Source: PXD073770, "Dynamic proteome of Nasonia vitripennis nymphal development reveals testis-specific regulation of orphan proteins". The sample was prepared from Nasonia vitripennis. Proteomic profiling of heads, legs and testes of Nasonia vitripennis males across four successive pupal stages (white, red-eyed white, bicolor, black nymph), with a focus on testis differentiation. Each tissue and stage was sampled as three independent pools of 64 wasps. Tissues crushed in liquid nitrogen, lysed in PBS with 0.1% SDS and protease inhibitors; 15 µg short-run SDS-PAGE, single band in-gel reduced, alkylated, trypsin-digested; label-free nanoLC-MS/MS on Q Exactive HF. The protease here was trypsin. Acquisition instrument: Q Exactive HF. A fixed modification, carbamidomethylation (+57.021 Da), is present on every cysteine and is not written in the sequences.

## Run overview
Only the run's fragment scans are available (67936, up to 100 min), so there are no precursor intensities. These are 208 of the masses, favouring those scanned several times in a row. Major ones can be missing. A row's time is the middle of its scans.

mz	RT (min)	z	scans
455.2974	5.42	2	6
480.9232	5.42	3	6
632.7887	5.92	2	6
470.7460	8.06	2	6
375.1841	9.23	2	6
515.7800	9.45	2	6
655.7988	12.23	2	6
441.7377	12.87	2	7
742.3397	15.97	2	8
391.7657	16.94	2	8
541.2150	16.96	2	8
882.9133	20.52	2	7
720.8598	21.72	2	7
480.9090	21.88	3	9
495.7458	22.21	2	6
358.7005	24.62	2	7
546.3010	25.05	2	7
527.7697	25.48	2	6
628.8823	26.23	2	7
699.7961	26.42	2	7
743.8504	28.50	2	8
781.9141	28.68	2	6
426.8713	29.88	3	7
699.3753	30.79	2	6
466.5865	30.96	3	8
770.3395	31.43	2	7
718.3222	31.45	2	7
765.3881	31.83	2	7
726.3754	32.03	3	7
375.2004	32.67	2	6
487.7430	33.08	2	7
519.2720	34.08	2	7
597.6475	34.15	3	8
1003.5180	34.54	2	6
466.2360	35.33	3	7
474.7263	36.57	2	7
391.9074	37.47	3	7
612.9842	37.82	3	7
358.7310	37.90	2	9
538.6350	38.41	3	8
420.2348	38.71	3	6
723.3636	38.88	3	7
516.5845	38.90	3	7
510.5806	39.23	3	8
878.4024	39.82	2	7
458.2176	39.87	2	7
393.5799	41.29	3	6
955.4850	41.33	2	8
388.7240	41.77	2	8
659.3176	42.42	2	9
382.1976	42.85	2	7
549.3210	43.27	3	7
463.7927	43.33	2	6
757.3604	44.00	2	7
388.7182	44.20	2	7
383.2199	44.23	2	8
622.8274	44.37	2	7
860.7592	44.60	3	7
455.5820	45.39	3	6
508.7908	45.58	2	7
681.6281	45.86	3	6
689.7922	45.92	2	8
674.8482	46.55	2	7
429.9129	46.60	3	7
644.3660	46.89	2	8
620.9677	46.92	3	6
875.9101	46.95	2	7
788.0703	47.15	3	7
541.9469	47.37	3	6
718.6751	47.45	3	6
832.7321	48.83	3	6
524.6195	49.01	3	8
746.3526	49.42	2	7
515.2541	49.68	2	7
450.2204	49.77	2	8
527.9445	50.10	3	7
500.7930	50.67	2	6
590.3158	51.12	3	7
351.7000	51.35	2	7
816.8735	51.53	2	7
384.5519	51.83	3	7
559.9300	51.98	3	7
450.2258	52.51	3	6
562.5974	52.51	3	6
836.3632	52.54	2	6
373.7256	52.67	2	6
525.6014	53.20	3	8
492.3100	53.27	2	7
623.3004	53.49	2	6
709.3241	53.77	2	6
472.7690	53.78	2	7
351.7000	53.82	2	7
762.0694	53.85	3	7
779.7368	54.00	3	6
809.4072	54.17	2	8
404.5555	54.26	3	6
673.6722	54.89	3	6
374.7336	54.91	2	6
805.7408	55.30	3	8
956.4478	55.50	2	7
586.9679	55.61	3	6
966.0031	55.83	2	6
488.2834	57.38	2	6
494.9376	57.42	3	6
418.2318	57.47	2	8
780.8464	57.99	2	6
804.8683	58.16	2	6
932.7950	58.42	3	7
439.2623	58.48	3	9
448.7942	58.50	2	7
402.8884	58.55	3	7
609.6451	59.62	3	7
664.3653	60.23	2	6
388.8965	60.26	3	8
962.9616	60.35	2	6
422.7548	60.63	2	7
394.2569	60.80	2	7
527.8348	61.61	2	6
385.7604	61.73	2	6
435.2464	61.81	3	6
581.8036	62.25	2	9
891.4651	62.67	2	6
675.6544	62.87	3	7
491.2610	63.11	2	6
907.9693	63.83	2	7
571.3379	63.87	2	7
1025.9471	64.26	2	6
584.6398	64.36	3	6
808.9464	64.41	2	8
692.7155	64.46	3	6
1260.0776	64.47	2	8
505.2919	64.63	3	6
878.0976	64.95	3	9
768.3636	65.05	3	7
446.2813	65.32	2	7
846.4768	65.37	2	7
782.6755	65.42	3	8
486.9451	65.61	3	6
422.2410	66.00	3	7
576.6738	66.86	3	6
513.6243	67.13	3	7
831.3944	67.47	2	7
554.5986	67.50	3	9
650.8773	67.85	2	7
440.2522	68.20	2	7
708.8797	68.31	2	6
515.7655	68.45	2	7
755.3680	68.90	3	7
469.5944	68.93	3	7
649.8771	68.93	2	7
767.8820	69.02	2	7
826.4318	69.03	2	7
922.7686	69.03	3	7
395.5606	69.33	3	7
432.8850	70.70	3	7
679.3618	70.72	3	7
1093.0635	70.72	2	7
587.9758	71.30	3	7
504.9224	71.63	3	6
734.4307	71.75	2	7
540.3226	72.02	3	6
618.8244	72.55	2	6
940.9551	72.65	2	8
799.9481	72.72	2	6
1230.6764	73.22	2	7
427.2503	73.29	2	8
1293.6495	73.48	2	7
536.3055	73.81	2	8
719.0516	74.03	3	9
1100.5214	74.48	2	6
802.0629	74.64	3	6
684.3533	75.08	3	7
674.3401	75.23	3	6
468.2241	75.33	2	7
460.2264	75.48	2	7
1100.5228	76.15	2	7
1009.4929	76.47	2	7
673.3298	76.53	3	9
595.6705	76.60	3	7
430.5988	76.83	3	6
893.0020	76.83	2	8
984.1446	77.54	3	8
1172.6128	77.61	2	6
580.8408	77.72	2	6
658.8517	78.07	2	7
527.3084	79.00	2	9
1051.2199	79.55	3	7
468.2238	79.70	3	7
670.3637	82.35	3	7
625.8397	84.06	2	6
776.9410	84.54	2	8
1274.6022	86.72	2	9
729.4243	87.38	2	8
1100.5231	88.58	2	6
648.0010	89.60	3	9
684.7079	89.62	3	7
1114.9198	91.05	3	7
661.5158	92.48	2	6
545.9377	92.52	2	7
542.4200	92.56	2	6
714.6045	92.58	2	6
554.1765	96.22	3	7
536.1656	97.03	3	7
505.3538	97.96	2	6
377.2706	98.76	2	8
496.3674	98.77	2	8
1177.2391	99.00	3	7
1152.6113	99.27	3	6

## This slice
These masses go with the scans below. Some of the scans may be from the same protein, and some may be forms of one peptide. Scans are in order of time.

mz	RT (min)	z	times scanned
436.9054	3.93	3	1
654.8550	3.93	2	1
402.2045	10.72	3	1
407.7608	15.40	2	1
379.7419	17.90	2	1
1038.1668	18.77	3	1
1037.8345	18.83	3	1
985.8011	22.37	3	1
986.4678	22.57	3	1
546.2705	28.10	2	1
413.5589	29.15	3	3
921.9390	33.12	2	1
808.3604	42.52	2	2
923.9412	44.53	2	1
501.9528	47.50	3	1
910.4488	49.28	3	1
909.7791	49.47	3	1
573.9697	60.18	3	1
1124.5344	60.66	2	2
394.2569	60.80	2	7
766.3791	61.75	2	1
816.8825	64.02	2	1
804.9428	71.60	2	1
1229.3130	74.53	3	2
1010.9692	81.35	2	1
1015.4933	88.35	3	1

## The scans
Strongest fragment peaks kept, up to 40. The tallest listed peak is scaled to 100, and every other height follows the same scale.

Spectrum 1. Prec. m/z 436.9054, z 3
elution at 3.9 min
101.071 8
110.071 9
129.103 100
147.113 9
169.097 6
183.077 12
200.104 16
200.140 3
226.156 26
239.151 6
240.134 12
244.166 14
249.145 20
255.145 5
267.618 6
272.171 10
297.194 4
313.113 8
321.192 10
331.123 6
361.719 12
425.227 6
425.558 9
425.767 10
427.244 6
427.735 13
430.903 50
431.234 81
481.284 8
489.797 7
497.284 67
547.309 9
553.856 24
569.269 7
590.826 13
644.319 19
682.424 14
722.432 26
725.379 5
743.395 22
Ions assigned: 272.171 = y2+, 497.284 = y4+, 249.145 = y4++, 722.432 = y6+, 361.719 = y6++, 425.767 = y7++, 489.797 = y8++, 547.309 = y9++, 590.826 = y10++, 331.123 = b3+, 255.145 = y2-NH3+, 481.284 = y8-NH3++, 313.113 = b3-H2O+, 569.269 = b5-H2O+, 101.071 = a1+, 430.903 = prec-H2O+++, 431.234 = prec-NH3+++, 226.156 = internal KP
Interpretation: QSDQKPKPQPR, probability 99%
Source protein: IST1 homolog (100115002, A0A7M7LK04)

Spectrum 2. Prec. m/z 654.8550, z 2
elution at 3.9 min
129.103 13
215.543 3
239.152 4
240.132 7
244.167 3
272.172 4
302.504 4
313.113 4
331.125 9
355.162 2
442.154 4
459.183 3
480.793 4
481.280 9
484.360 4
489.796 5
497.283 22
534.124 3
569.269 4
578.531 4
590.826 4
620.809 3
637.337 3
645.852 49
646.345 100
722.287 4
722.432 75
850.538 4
Same neutral mass as scan 1, at another charge and at about the same time. The peaks in common include scan 1's b3+, y2+, y4+, y6+, y8++ and y10++.
Ions assigned: 272.172 = y2+, 497.283 = y4+, 722.432 = y6+, 489.796 = y8++, 590.826 = y10++, 331.125 = b3+, 459.183 = b4+, 481.280 = y8-NH3++, 313.113 = b3-H2O+, 442.154 = b4-NH3+, 569.269 = b5-H2O+, 645.852 = prec-H2O++, 646.345 = prec-NH3++
Interpretation: QSDQKPKPQPR, probability 99%
Source protein: IST1 homolog (100115002, A0A7M7LK04)

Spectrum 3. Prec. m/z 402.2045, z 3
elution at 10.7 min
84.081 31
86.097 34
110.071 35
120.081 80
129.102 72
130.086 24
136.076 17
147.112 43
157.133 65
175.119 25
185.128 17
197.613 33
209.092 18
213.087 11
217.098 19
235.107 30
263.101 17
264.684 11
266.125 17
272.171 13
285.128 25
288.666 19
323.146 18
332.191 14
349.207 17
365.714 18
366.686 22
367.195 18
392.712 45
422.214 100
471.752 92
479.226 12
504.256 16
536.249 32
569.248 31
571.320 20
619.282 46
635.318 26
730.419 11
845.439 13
Ions assigned: 175.119 = y1+, 272.171 = y2+, 264.684 = y4++, 730.419 = y6+, 365.714 = y6++, 845.439 = y7+, 471.752 = y8++, 263.101 = b2+, 235.107 = a2+, 84.081 = immonium K-NH3, 120.081 = immonium F
Interpretation: FDPDSDKKPR, probability 99%
Source protein: Calcium-transporting ATPase (A0A7M7Q154)

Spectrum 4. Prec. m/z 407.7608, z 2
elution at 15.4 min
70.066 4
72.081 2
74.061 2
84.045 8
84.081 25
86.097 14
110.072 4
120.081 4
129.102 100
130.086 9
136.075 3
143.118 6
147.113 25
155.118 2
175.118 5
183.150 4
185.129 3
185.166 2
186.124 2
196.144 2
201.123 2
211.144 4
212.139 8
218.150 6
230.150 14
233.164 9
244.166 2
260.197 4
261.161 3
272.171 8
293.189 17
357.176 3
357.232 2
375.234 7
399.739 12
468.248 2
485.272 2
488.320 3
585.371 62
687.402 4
Ions assigned: 175.118 = y1+, 375.234 = y3+, 488.320 = y4+, 585.371 = y5+, 293.189 = y5++, 230.150 = b2+, 212.139 = b2-H2O+, 74.061 = a1+, 70.066 = immonium P, 84.081 = immonium K-NH3, 86.097 = immonium L/I
Interpretation: TKPLISR, probability 98%
Source protein: Calcium-transporting ATPase (A0A7M7Q154)

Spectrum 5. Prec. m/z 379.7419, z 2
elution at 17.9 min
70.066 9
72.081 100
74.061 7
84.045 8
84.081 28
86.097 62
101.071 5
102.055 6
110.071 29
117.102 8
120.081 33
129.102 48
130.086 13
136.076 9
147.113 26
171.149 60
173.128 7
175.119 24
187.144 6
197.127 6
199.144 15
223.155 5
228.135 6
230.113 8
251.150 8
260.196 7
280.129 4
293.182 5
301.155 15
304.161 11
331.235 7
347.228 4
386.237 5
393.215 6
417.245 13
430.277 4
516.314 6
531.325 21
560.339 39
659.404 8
Ions assigned: 147.113 = y1+, 260.196 = y2+, 331.235 = y3+, 560.339 = y5+, 659.404 = y6+, 199.144 = b2+, 129.102 = y1-H2O+, 130.086 = y1-NH3+, 171.149 = a2+, 230.113 = internal TQ, 72.081 = immonium V, 74.061 = immonium T, 84.045 = immonium Q-NH3, 84.081 = immonium K-NH3, 86.097 = immonium L/I, 101.071 = immonium Q
Interpretation: VVTQAIK, probability 99%
Source protein: Peptidase M14 domain-containing protein (A0A7M7IR12)

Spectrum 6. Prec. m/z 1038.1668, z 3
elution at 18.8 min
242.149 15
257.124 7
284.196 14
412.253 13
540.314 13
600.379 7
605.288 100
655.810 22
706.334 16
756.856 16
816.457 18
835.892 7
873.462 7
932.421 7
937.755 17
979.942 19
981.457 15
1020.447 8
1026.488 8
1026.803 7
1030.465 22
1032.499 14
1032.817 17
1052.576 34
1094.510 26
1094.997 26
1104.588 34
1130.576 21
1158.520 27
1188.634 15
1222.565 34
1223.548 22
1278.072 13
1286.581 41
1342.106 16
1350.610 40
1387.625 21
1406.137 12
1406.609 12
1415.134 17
Ions assigned: 605.288 = y11++, 655.810 = y12++, 706.334 = y13++, 756.856 = y14++, 835.892 = y16++, 979.942 = y19++, 1030.465 = y20++, 1158.520 = y22++, 1222.565 = y23++, 1286.581 = y24++, 1350.610 = y25++, 284.196 = b3+, 412.253 = b4+, 540.314 = b5+, 1278.072 = y24-NH3++, 1342.106 = y25-NH3++, 1406.137 = y26-NH3++, 242.149 = internal LQ, 257.124 = internal QQ
Interpretation: VALQQQQQQTNSSSATTTPNSGEHEAGRR at M+1, probability 90%
Source protein: Calcium-transporting ATPase (A0A7M7Q154)

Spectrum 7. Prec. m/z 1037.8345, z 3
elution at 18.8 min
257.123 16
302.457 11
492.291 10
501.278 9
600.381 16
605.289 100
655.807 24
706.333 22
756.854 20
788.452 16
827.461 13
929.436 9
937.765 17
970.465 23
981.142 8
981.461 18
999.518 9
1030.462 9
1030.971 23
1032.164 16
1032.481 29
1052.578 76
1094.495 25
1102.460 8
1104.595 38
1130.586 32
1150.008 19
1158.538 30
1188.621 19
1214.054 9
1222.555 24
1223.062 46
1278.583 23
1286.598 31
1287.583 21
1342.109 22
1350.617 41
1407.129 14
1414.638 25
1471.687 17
Ions assigned: 605.289 = y11++, 655.807 = y12++, 706.333 = y13++, 756.854 = y14++, 1030.462 = y20++, 1094.495 = y21++, 1158.538 = y22++, 1222.555 = y23++, 1286.598 = y24++, 1350.617 = y25++, 1414.638 = y26++, 981.461 = y9-NH3+, 1150.008 = y22-NH3++, 1214.054 = y23-NH3++, 1342.109 = y25-NH3++, 1032.164 = prec-NH3+++, 257.123 = internal QQ, 1223.062 = y23++ M+1
Interpretation: VALQQQQQQTNSSSATTTPNSGEHEAGRR, probability 90%
Source protein: Calcium-transporting ATPase (A0A7M7Q154)

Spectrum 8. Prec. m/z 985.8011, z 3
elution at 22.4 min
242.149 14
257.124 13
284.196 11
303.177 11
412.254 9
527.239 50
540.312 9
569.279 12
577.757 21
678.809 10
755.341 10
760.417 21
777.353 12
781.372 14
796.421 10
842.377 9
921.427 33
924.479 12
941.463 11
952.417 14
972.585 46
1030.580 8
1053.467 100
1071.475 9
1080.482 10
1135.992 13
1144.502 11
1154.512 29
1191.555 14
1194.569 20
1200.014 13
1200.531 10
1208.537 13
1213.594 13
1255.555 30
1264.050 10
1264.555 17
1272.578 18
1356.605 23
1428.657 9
Compared with scan 7, the neutral mass is about 156.10 Da lighter. Shifted by that mass, divided by the ion's charge: that scan's y11++ to 527.239 (y10++ here), y12++ to 577.757 (y11++ here), y14++ to 678.809 (y13++ here), y20++ to 952.417 (y19++ here), y22++ to 1080.482 (y21++ here).
Ions assigned: 303.177 = y3+, 569.279 = y5+, 755.341 = y7+, 842.377 = y8+, 1053.467 = y10+, 527.239 = y10++, 1154.512 = y11+, 577.757 = y11++, 1255.555 = y12+, 1356.605 = y13+, 678.809 = y13++, 952.417 = y19++, 1080.482 = y21++, 1144.502 = y22++, 1208.537 = y23++, 1272.578 = y24++, 1428.657 = y27++, 284.196 = b3+, 412.254 = b4+, 540.312 = b5+, 796.421 = b7+, 924.479 = b8+, 1071.475 = y21-H2O++, 1135.992 = y22-NH3++, 1200.014 = y23-NH3++, 1264.050 = y24-NH3++, 242.149 = internal LQ, 257.124 = internal QQ, 1264.555 = y24-NH3++ M+1
Interpretation: VALQQQQQQTNSSSATTTPNSGEHEAGR, probability 99%
Source protein: Calcium-transporting ATPase (A0A7M7Q154)

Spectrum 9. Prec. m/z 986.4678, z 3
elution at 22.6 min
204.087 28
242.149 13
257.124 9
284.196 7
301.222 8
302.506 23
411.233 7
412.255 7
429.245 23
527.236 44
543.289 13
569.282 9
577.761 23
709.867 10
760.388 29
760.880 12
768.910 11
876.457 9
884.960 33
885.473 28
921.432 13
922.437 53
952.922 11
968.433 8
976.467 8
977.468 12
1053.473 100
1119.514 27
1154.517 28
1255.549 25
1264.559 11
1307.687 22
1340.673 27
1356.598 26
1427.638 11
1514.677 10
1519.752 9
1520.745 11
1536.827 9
Ions assigned: 569.282 = y5+, 1053.473 = y10+, 527.236 = y10++, 1154.517 = y11+, 577.761 = y11++, 1255.549 = y12+, 1356.598 = y13+, 1427.638 = y14+, 1514.677 = y15+, 284.196 = b3+, 412.255 = b4+
Interpretation: VALQQQQQQTNSSSATTTPNSGEHEAGR at M+2, probability 80%; or VALQQQQQQTN[Deamidated]SSSATTTPNSGEHEAGR at M+1, probability 5%
A deamidated peptide is hard to tell from a heavier isotope of the unmodified one.
Source protein: Calcium-transporting ATPase (A0A7M7Q154)

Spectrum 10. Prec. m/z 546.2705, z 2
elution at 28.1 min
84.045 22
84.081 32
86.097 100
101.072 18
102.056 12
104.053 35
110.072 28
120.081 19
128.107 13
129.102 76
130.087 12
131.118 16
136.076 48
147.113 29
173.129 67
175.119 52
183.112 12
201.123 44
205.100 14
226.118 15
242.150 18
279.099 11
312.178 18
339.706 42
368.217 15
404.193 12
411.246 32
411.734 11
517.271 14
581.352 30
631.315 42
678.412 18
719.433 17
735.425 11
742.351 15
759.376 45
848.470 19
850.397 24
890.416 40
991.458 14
Ions assigned: 175.119 = y1+, 404.193 = y3+, 517.271 = y4+, 631.315 = y5+, 759.376 = y6+, 890.416 = y7+, 991.458 = y8+, 201.123 = b2+, 742.351 = y6-NH3+, 183.112 = b2-H2O+, 173.129 = a2+, 84.045 = immonium Q-NH3, 86.097 = immonium L/I, 101.072 = immonium Q, 104.053 = immonium M
Interpretation: VTMQNLNDR at M+1, probability 90%
Source protein: Keratin, type I cytoskeletal 10 (KRT10, P13645, Homo sapiens) (or a close relative), a common contaminant

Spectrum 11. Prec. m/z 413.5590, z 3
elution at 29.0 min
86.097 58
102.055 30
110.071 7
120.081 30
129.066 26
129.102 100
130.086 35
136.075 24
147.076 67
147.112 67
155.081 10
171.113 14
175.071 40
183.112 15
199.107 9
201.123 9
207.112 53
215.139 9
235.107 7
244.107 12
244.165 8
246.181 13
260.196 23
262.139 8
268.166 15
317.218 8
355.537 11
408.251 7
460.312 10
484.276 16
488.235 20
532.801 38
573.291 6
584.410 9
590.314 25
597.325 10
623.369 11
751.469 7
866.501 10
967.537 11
Ions assigned: 147.112 = y1+, 246.181 = y2+, 460.312 = y4+, 623.369 = y5+, 751.469 = y6+, 866.501 = y7+, 967.537 = y8+, 484.276 = y8++, 532.801 = y9++, 355.537 = y9+++, 175.071 = b2+, 129.102 = y1-H2O+, 130.086 = y1-NH3+, 147.076 = a2+, 171.113 = internal PT-CO, 199.107 = internal PT, 215.139 = internal TL, 86.097 = immonium L/I, 136.075 = immonium Y
Interpretation: SSPTDKYTLVK, probability 99%
Source protein: Calcium-transporting ATPase (A0A7M7Q154)

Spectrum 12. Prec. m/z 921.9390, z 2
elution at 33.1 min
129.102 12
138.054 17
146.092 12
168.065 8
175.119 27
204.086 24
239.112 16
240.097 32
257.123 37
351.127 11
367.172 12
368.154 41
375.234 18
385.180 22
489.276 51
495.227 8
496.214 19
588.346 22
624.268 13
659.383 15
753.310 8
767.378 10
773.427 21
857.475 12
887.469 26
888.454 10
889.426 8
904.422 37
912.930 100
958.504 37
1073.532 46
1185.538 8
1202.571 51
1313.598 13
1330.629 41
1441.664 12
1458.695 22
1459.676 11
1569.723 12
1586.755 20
Ions assigned: 175.119 = y1+, 375.234 = y3+, 489.276 = y4+, 588.346 = y5+, 659.383 = y6+, 773.427 = y7+, 887.469 = y8+, 958.504 = y9+, 1073.532 = y10+, 1202.571 = y11+, 1330.629 = y12+, 1458.695 = y13+, 1586.755 = y14+, 257.123 = b2+, 385.180 = b3+, 1185.538 = y11-NH3+, 1313.598 = y12-NH3+, 1441.664 = y13-NH3+, 1569.723 = y14-NH3+, 239.112 = b2-H2O+, 240.097 = b2-NH3+, 367.172 = b3-H2O+, 368.154 = b3-NH3+, 495.227 = b4-H2O+, 496.214 = b4-NH3+, 624.268 = b5-NH3+, 753.310 = b6-NH3+, 912.930 = prec-H2O++
Interpretation: QQQQQEDANNAVNSLR, probability 99%
Source protein: Calcium-transporting ATPase (A0A7M7Q154)

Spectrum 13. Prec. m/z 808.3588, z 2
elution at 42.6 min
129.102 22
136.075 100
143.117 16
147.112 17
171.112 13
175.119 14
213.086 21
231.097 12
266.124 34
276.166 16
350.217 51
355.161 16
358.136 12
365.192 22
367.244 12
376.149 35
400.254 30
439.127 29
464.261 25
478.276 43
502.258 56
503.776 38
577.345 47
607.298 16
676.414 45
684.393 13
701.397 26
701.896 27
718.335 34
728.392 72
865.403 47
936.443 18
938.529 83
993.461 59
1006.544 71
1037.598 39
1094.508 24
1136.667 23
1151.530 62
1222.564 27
Ions assigned: 175.119 = y1+, 276.166 = y2+, 502.258 = y4+, 718.335 = y6+, 865.403 = y7+, 936.443 = y8+, 993.461 = y9+, 1094.508 = y10+, 1151.530 = y11+, 1222.564 = y12+, 231.097 = b2+, 213.086 = b2-H2O+, 376.149 = b3-H2O+, 136.075 = immonium Y
Interpretation: ETYAGTGAFSEPETR, probability 90%
Source protein: Peptidase M14 domain-containing protein (A0A7M7IR12)
Another precursor seems to contribute: IVHQVVPIPEQVQK, charge 2, m/z 807.47; its peaks: 147.112 = y1+, 350.217 = b3+, 478.276 = b4+, 577.345 = b5+, 676.414 = b6+, 728.392 = y6+, 938.529 = y8+, 1037.598 = y9+, 1136.667 = y10+

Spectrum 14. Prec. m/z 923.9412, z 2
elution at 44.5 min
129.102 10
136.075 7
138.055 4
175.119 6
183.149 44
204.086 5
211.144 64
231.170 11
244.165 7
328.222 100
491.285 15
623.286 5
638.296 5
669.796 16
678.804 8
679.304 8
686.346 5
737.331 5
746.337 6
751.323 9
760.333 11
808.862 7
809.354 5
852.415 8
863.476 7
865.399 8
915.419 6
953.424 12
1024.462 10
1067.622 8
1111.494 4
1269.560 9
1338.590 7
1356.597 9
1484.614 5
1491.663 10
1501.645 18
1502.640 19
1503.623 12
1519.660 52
Ions assigned: 231.170 = y2+, 328.222 = y3+, 491.285 = y4+, 623.286 = b5+, 953.424 = b8+, 1024.462 = b9+, 1111.494 = b10+, 1269.560 = b12+, 1356.597 = b13+, 678.804 = b13++, 1519.660 = b14+, 760.333 = b14++, 808.862 = b15++, 865.399 = b16++, 1338.590 = b13-H2O+, 669.796 = b13-H2O++, 1501.645 = b14-H2O+, 1502.640 = b14-NH3+, 751.323 = b14-H2O++, 1491.663 = a14+, 915.419 = prec-NH3++, 183.149 = internal PL-CO, 211.144 = internal PL, 136.075 = immonium Y, 679.304 = b13++ M+1
Interpretation: NKENHCGIASSASYPLV, probability 99%
Source protein: Cathepsin L (A0A7M7QEV7)

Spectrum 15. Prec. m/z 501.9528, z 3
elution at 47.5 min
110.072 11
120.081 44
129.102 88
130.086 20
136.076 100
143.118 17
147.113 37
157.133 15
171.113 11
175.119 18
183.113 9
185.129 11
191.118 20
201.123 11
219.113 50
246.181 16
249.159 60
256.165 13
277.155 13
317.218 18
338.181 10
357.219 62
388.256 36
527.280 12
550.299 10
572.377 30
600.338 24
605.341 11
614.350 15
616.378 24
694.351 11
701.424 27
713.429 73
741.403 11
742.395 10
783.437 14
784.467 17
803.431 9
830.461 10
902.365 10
Ions assigned: 147.113 = y1+, 246.181 = y2+, 317.218 = y3+, 388.256 = y4+, 572.377 = y6+, 701.424 = y7+, 830.461 = y8+, 550.299 = y11++, 614.350 = y12++, 277.155 = b2+, 803.431 = b7+, 129.102 = y1-H2O+, 130.086 = y1-NH3+, 605.341 = y12-H2O++, 249.159 = a2+, 143.118 = internal AV-CO, 157.133 = internal AL-CO, 171.113 = internal AV, 185.129 = internal AL, 256.165 = internal ALA, 136.076 = immonium Y
Interpretation: YIKPTAEEALAAVK, probability 99%
Source protein: Peptidase M14 domain-containing protein (A0A7M7IR12)

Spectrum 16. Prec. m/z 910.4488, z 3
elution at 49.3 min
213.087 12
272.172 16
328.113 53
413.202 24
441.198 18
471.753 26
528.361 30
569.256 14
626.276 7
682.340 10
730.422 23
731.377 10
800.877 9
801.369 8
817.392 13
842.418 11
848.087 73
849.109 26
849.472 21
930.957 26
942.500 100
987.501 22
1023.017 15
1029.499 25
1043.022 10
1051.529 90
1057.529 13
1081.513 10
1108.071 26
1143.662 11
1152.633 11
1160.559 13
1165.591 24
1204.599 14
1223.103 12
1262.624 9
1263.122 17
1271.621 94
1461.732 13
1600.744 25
Ions assigned: 272.172 = y2+, 528.361 = y4+, 730.422 = y6+, 942.500 = y8+, 471.753 = y8++, 1057.529 = y9+, 1204.599 = y10+, 1461.732 = y12+, 731.377 = y12++, 817.392 = y14++, 930.957 = y16++, 987.501 = y17++, 1023.017 = y18++, 1051.529 = y19++, 1108.071 = y20++, 1165.591 = y21++, 1223.103 = y22++, 1271.621 = y23++, 848.087 = y23+++, 626.276 = b6+, 1043.022 = y19-NH3++, 1262.624 = y23-H2O++, 1263.122 = y23-NH3++, 213.087 = internal PD, 328.113 = internal PDD, 441.198 = internal PDDI, 569.256 = internal PDDIGA
Interpretation: GQPDDIGAINLGDEKFDPDSDKKPR at M+2, probability 99%
Source protein: Calcium-transporting ATPase (A0A7M7Q154)

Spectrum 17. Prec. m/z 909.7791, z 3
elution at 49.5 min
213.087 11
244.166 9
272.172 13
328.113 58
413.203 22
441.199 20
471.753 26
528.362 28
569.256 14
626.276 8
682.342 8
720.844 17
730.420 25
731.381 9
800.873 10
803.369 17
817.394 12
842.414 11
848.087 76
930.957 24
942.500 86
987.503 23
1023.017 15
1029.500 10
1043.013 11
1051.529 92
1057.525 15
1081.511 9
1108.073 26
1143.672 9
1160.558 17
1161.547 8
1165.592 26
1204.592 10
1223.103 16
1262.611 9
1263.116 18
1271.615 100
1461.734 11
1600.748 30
Relative to scan 3, this peptide measures about 1522.72 Da heavier. The peaks in common include scan 3's y2+, y6+ and y8++.
Ions assigned: 272.172 = y2+, 528.362 = y4+, 730.420 = y6+, 942.500 = y8+, 471.753 = y8++, 1057.525 = y9+, 1204.592 = y10+, 1461.734 = y12+, 817.394 = y14++, 930.957 = y16++, 987.503 = y17++, 1023.017 = y18++, 1051.529 = y19++, 1108.073 = y20++, 1165.592 = y21++, 1223.103 = y22++, 1271.615 = y23++, 848.087 = y23+++, 626.276 = b6+, 1043.013 = y19-NH3++, 1262.611 = y23-H2O++, 1263.116 = y23-NH3++, 213.087 = internal PD, 328.113 = internal PDD, 441.199 = internal PDDI, 569.256 = internal PDDIGA
Interpretation: GQPDDIGAINLGDEKFDPDSDKKPR, probability 99%
Source protein: Calcium-transporting ATPase (A0A7M7Q154)

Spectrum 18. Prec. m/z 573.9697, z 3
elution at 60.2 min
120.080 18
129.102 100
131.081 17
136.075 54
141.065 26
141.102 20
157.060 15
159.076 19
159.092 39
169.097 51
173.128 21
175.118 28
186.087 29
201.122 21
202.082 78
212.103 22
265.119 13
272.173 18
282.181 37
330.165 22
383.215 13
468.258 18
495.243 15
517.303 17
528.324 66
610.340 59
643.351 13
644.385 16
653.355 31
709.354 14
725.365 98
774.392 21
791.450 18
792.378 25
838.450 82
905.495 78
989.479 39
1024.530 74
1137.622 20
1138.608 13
Ions assigned: 175.118 = y1+, 383.215 = y3+, 610.340 = y6+, 725.365 = y7+, 838.450 = y8+, 1024.530 = y9+, 1137.622 = y10+, 653.355 = y12++, 159.076 = b2+, 141.065 = b2-H2O+, 212.103 = b3-H2O+, 131.081 = a2+, 282.181 = internal PAL, 468.258 = internal PALW, 159.092 = immonium W
Interpretation: GTANAPALWIDGGIHAR, probability 99%
Source protein: Peptidase M14 domain-containing protein (A0A7M7IR12)

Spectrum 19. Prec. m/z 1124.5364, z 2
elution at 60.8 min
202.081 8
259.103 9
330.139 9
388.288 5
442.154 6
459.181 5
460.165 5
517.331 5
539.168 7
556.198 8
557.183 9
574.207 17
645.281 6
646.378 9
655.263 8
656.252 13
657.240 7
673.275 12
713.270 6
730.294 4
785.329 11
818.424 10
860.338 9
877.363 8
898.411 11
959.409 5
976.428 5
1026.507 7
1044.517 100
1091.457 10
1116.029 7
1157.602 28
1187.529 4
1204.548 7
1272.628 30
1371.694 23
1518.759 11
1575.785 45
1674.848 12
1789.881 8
Ions assigned: 388.288 = y3+, 517.331 = y4+, 646.378 = y5+, 818.424 = y7+, 1044.517 = y9+, 1157.602 = y10+, 1272.628 = y11+, 1371.694 = y12+, 1518.759 = y13+, 1575.785 = y14+, 1674.848 = y15+, 1789.881 = y16+, 202.081 = b2+, 259.103 = b3+, 330.139 = b4+, 459.181 = b5+, 574.207 = b6+, 673.275 = b7+, 730.294 = b8+, 877.363 = b9+, 976.428 = b10+, 1091.457 = b11+, 1204.548 = b12+, 1026.507 = y9-H2O+, 442.154 = b5-NH3+, 556.198 = b6-H2O+, 557.183 = b6-NH3+, 655.263 = b7-H2O+, 656.252 = b7-NH3+, 713.270 = b8-NH3+, 860.338 = b9-NH3+, 959.409 = b10-NH3+, 645.281 = a7+
Interpretation: NSGAEDVGFVDIPEGDEEKLK, probability 99%
Source protein: Cathepsin L (A0A7M7QEV7)

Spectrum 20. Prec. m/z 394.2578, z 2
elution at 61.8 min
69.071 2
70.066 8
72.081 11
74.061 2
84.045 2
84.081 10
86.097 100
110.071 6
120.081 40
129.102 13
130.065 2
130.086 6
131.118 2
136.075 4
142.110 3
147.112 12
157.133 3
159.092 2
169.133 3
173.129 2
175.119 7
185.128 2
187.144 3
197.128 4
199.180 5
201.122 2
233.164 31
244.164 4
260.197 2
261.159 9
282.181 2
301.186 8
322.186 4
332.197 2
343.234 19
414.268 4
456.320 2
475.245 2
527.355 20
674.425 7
Ions assigned: 147.112 = y1+, 244.164 = y2+, 301.186 = y3+, 414.268 = y4+, 527.355 = y5+, 674.425 = y6+, 261.159 = b2+, 129.102 = y1-H2O+, 130.086 = y1-NH3+, 233.164 = a2+, 70.066 = immonium P, 84.081 = immonium K-NH3, 86.097 = immonium L/I, 120.081 = immonium F
Interpretation: IFLIGPK, probability 80%; or LFALPVK, probability 10%
Another sequence also explains some of the peaks.
Source protein: Pyruvate carboxylase (100115516, A0A7M7TEM9), if the peptide is right

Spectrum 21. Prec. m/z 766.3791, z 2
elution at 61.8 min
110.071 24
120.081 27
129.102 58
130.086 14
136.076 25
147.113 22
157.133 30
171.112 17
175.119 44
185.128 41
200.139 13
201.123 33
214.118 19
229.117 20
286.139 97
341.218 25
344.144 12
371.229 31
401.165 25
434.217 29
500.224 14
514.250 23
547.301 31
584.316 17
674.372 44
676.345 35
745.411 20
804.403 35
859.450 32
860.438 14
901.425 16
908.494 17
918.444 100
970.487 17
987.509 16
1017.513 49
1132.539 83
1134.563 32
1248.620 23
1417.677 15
Ions assigned: 175.119 = y1+, 434.217 = y3+, 547.301 = y4+, 676.345 = y5+, 804.403 = y6+, 918.444 = y7+, 1017.513 = y8+, 1132.539 = y9+, 1417.677 = y12+, 171.112 = b2+, 286.139 = b3+, 514.250 = b5+, 901.425 = y7-NH3+, 201.123 = internal DI-CO, 214.118 = internal VN, 229.117 = internal DI, 344.144 = internal DID, 401.165 = internal GDID
Interpretation: IGDIDVNQELCVR at M+1, probability 99%
Source protein: Actin-related protein 2 (100114960, A0A7M7IVT2)

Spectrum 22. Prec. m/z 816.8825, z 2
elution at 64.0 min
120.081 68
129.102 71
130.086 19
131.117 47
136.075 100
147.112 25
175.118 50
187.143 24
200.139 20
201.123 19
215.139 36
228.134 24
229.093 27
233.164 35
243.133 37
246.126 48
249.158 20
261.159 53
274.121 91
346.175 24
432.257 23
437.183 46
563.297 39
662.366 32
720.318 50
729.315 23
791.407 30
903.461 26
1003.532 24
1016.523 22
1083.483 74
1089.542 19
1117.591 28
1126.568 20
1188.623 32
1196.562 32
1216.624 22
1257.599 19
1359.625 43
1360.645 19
Ions assigned: 147.112 = y1+, 1083.483 = y9+, 1196.562 = y10+, 1359.625 = y11+, 274.121 = b2+, 437.183 = b3+, 129.102 = y1-H2O+, 130.086 = y1-NH3+, 246.126 = a2+, 136.075 = immonium Y
Interpretation: LCYIGYDIETEEK, probability 90%
Source protein: Actin-related protein 2 (100114960, A0A7M7IVT2)

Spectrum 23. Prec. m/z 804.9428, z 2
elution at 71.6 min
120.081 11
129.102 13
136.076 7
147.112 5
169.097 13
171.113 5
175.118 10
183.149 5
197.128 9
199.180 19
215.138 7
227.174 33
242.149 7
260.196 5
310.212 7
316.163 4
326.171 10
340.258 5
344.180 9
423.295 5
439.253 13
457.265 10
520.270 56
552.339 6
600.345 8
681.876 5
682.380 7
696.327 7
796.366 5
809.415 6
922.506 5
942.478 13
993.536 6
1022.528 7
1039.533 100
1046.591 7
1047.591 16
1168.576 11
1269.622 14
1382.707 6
Ions assigned: 175.118 = y1+, 600.345 = y5+, 942.478 = y8+, 1039.533 = y9+, 520.270 = y9++, 1168.576 = y10+, 1269.622 = y11+, 1382.707 = y12+, 227.174 = b2+, 340.258 = b3+, 423.295 = b4-H2O+, 552.339 = b5-H2O+, 199.180 = a2+, 197.128 = internal LT-H2O, 215.138 = internal LT, 326.171 = internal LTE-H2O, 344.180 = internal LTE, 457.265 = internal LLTE
Interpretation: ILLTEPPMNPITNR, probability 99%
Source protein: Actin-related protein 2 (100114960, A0A7M7IVT2)

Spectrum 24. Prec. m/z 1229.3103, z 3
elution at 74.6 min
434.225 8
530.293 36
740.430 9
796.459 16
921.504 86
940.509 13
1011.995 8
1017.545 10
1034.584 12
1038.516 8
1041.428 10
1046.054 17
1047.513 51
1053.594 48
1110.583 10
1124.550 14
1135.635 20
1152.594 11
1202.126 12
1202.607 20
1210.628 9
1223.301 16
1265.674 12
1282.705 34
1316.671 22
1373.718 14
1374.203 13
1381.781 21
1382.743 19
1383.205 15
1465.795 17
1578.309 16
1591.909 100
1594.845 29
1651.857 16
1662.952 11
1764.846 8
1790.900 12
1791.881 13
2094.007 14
Ions assigned: no assignments
Interpretation: no confident match

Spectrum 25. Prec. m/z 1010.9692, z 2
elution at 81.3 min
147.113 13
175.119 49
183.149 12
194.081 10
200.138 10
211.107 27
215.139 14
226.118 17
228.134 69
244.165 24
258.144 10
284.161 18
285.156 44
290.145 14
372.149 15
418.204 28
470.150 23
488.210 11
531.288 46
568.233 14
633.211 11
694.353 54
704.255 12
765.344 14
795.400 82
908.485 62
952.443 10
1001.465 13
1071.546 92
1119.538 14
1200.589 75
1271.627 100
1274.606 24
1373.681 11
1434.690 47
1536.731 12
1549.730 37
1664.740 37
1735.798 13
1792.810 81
Ions assigned: 175.119 = y1+, 290.145 = y2+, 418.204 = y3+, 531.288 = y4+, 694.353 = y5+, 795.400 = y6+, 908.485 = y7+, 1071.546 = y8+, 1200.589 = y9+, 1271.627 = y10+, 1434.690 = y11+, 1664.740 = y13+, 1792.810 = y15+, 228.134 = b2+, 285.156 = b3+, 211.107 = b2-NH3+, 568.233 = b6-H2O+, 200.138 = a2+, 1001.465 = prec-H2O++, 215.139 = internal LT, 372.149 = internal QGAD
Interpretation: VQGADDYAEYLTYLQDR at M+1, probability 99%
Source protein: Peptidase M14 domain-containing protein (A0A7M7IR12)

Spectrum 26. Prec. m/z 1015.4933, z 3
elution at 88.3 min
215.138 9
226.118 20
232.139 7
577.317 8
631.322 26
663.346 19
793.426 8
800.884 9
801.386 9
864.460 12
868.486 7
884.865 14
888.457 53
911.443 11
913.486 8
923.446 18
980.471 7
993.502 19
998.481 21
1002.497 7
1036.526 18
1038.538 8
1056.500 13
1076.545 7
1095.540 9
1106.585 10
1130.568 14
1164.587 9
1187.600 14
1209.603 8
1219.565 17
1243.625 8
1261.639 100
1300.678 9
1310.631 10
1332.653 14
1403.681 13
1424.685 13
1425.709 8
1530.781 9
Ions assigned: 232.139 = y2+, 577.317 = y5+, 923.446 = y8+, 1036.526 = y9+, 1164.587 = y10+, 1261.639 = y11+, 631.322 = y11++, 1424.685 = y12+, 1056.500 = b9+, 1219.565 = b10+, 1332.653 = b11+, 1403.681 = b12+, 1243.625 = y11-H2O+, 800.884 = b14-H2O++, 801.386 = b14-NH3++, 215.138 = a2+, 226.118 = internal PQ
Interpretation: LEDIHGYLDYLANTYPQLCSVMTIGR at M+2, probability 65%; or LEDIHGYLDYLAN[Deamidated]TYPQLCSVMTIGR at M+1, probability 25%
A deamidated peptide is hard to tell from a heavier isotope of the unmodified one.
Source protein: Peptidase M14 domain-containing protein (A0A7M7IR12)

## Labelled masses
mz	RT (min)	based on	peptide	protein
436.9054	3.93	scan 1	QSDQKPKPQPR	IST1 homolog (A0A7M7LK04)
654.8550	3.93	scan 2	QSDQKPKPQPR	IST1 homolog (A0A7M7LK04)
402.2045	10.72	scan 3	FDPDSDKKPR	Calcium-transporting ATPase (A0A7M7Q154)
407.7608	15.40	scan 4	TKPLISR	Calcium-transporting ATPase (A0A7M7Q154)
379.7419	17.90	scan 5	VVTQAIK	Peptidase M14 domain-containing protein (A0A7M7IR12)
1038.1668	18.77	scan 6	VALQQQQQQTNSSSATTTPNSGEHEAGRR at M+1	Calcium-transporting ATPase (A0A7M7Q154)
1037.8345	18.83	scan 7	VALQQQQQQTNSSSATTTPNSGEHEAGRR	Calcium-transporting ATPase (A0A7M7Q154)
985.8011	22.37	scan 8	VALQQQQQQTNSSSATTTPNSGEHEAGR	Calcium-transporting ATPase (A0A7M7Q154)
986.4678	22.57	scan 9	VALQQQQQQTNSSSATTTPNSGEHEAGR at M+2 (uncertain)	Calcium-transporting ATPase (A0A7M7Q154)
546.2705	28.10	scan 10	VTMQNLNDR at M+1	KRT10 of Homo sapiens (or a close relative), a contaminant
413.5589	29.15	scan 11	SSPTDKYTLVK	Calcium-transporting ATPase (A0A7M7Q154)
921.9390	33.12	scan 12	QQQQQEDANNAVNSLR	Calcium-transporting ATPase (A0A7M7Q154)
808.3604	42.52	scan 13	ETYAGTGAFSEPETR	Peptidase M14 domain-containing protein (A0A7M7IR12)
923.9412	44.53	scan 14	NKENHCGIASSASYPLV	Cathepsin L (A0A7M7QEV7)
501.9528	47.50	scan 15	YIKPTAEEALAAVK	Peptidase M14 domain-containing protein (A0A7M7IR12)
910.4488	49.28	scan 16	GQPDDIGAINLGDEKFDPDSDKKPR at M+2	Calcium-transporting ATPase (A0A7M7Q154)
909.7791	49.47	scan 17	GQPDDIGAINLGDEKFDPDSDKKPR	Calcium-transporting ATPase (A0A7M7Q154)
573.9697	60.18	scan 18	GTANAPALWIDGGIHAR	Peptidase M14 domain-containing protein (A0A7M7IR12)
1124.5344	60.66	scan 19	NSGAEDVGFVDIPEGDEEKLK	Cathepsin L (A0A7M7QEV7)
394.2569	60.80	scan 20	IFLIGPK (uncertain)	Pyruvate carboxylase (A0A7M7TEM9), if the peptide is right
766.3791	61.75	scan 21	IGDIDVNQELCVR at M+1	Actin-related protein 2 (A0A7M7IVT2)
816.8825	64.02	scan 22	LCYIGYDIETEEK	Actin-related protein 2 (A0A7M7IVT2)
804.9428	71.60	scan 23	ILLTEPPMNPITNR	Actin-related protein 2 (A0A7M7IVT2)
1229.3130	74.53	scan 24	unassigned	-
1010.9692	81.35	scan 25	VQGADDYAEYLTYLQDR at M+1	Peptidase M14 domain-containing protein (A0A7M7IR12)
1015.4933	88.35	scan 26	LEDIHGYLDYLANTYPQLCSVMTIGR at M+2 (uncertain)	Peptidase M14 domain-containing protein (A0A7M7IR12)

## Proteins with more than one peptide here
- Scans 3, 4, 6, 7, 8, 9, 11, 12, 16 and 17: 7 peptides of Calcium-transporting ATPase (A0A7M7Q154). These scans cover residues 739-749, 891-897, 1047-1071, 1145-1173 and 1212-1227 of its 1247 residues.
- Scans 5, 13, 15, 18, 25 and 26: 6 peptides of Peptidase M14 domain-containing protein (A0A7M7IR12). These scans cover residues 197-213, 338-363, 378-394, 479-493 and 605-625 of its 627 residues.
- Scans 14 and 19: 2 peptides of Cathepsin L (A0A7M7QEV7). These scans cover residues 225-245 and 323-339 of its 339 residues.
- Scans 21, 22 and 23: 3 peptides of Actin-related protein 2 (100114960, A0A7M7IVT2). These scans cover residues 47-59, 119-132 and 232-244 of its 406 residues.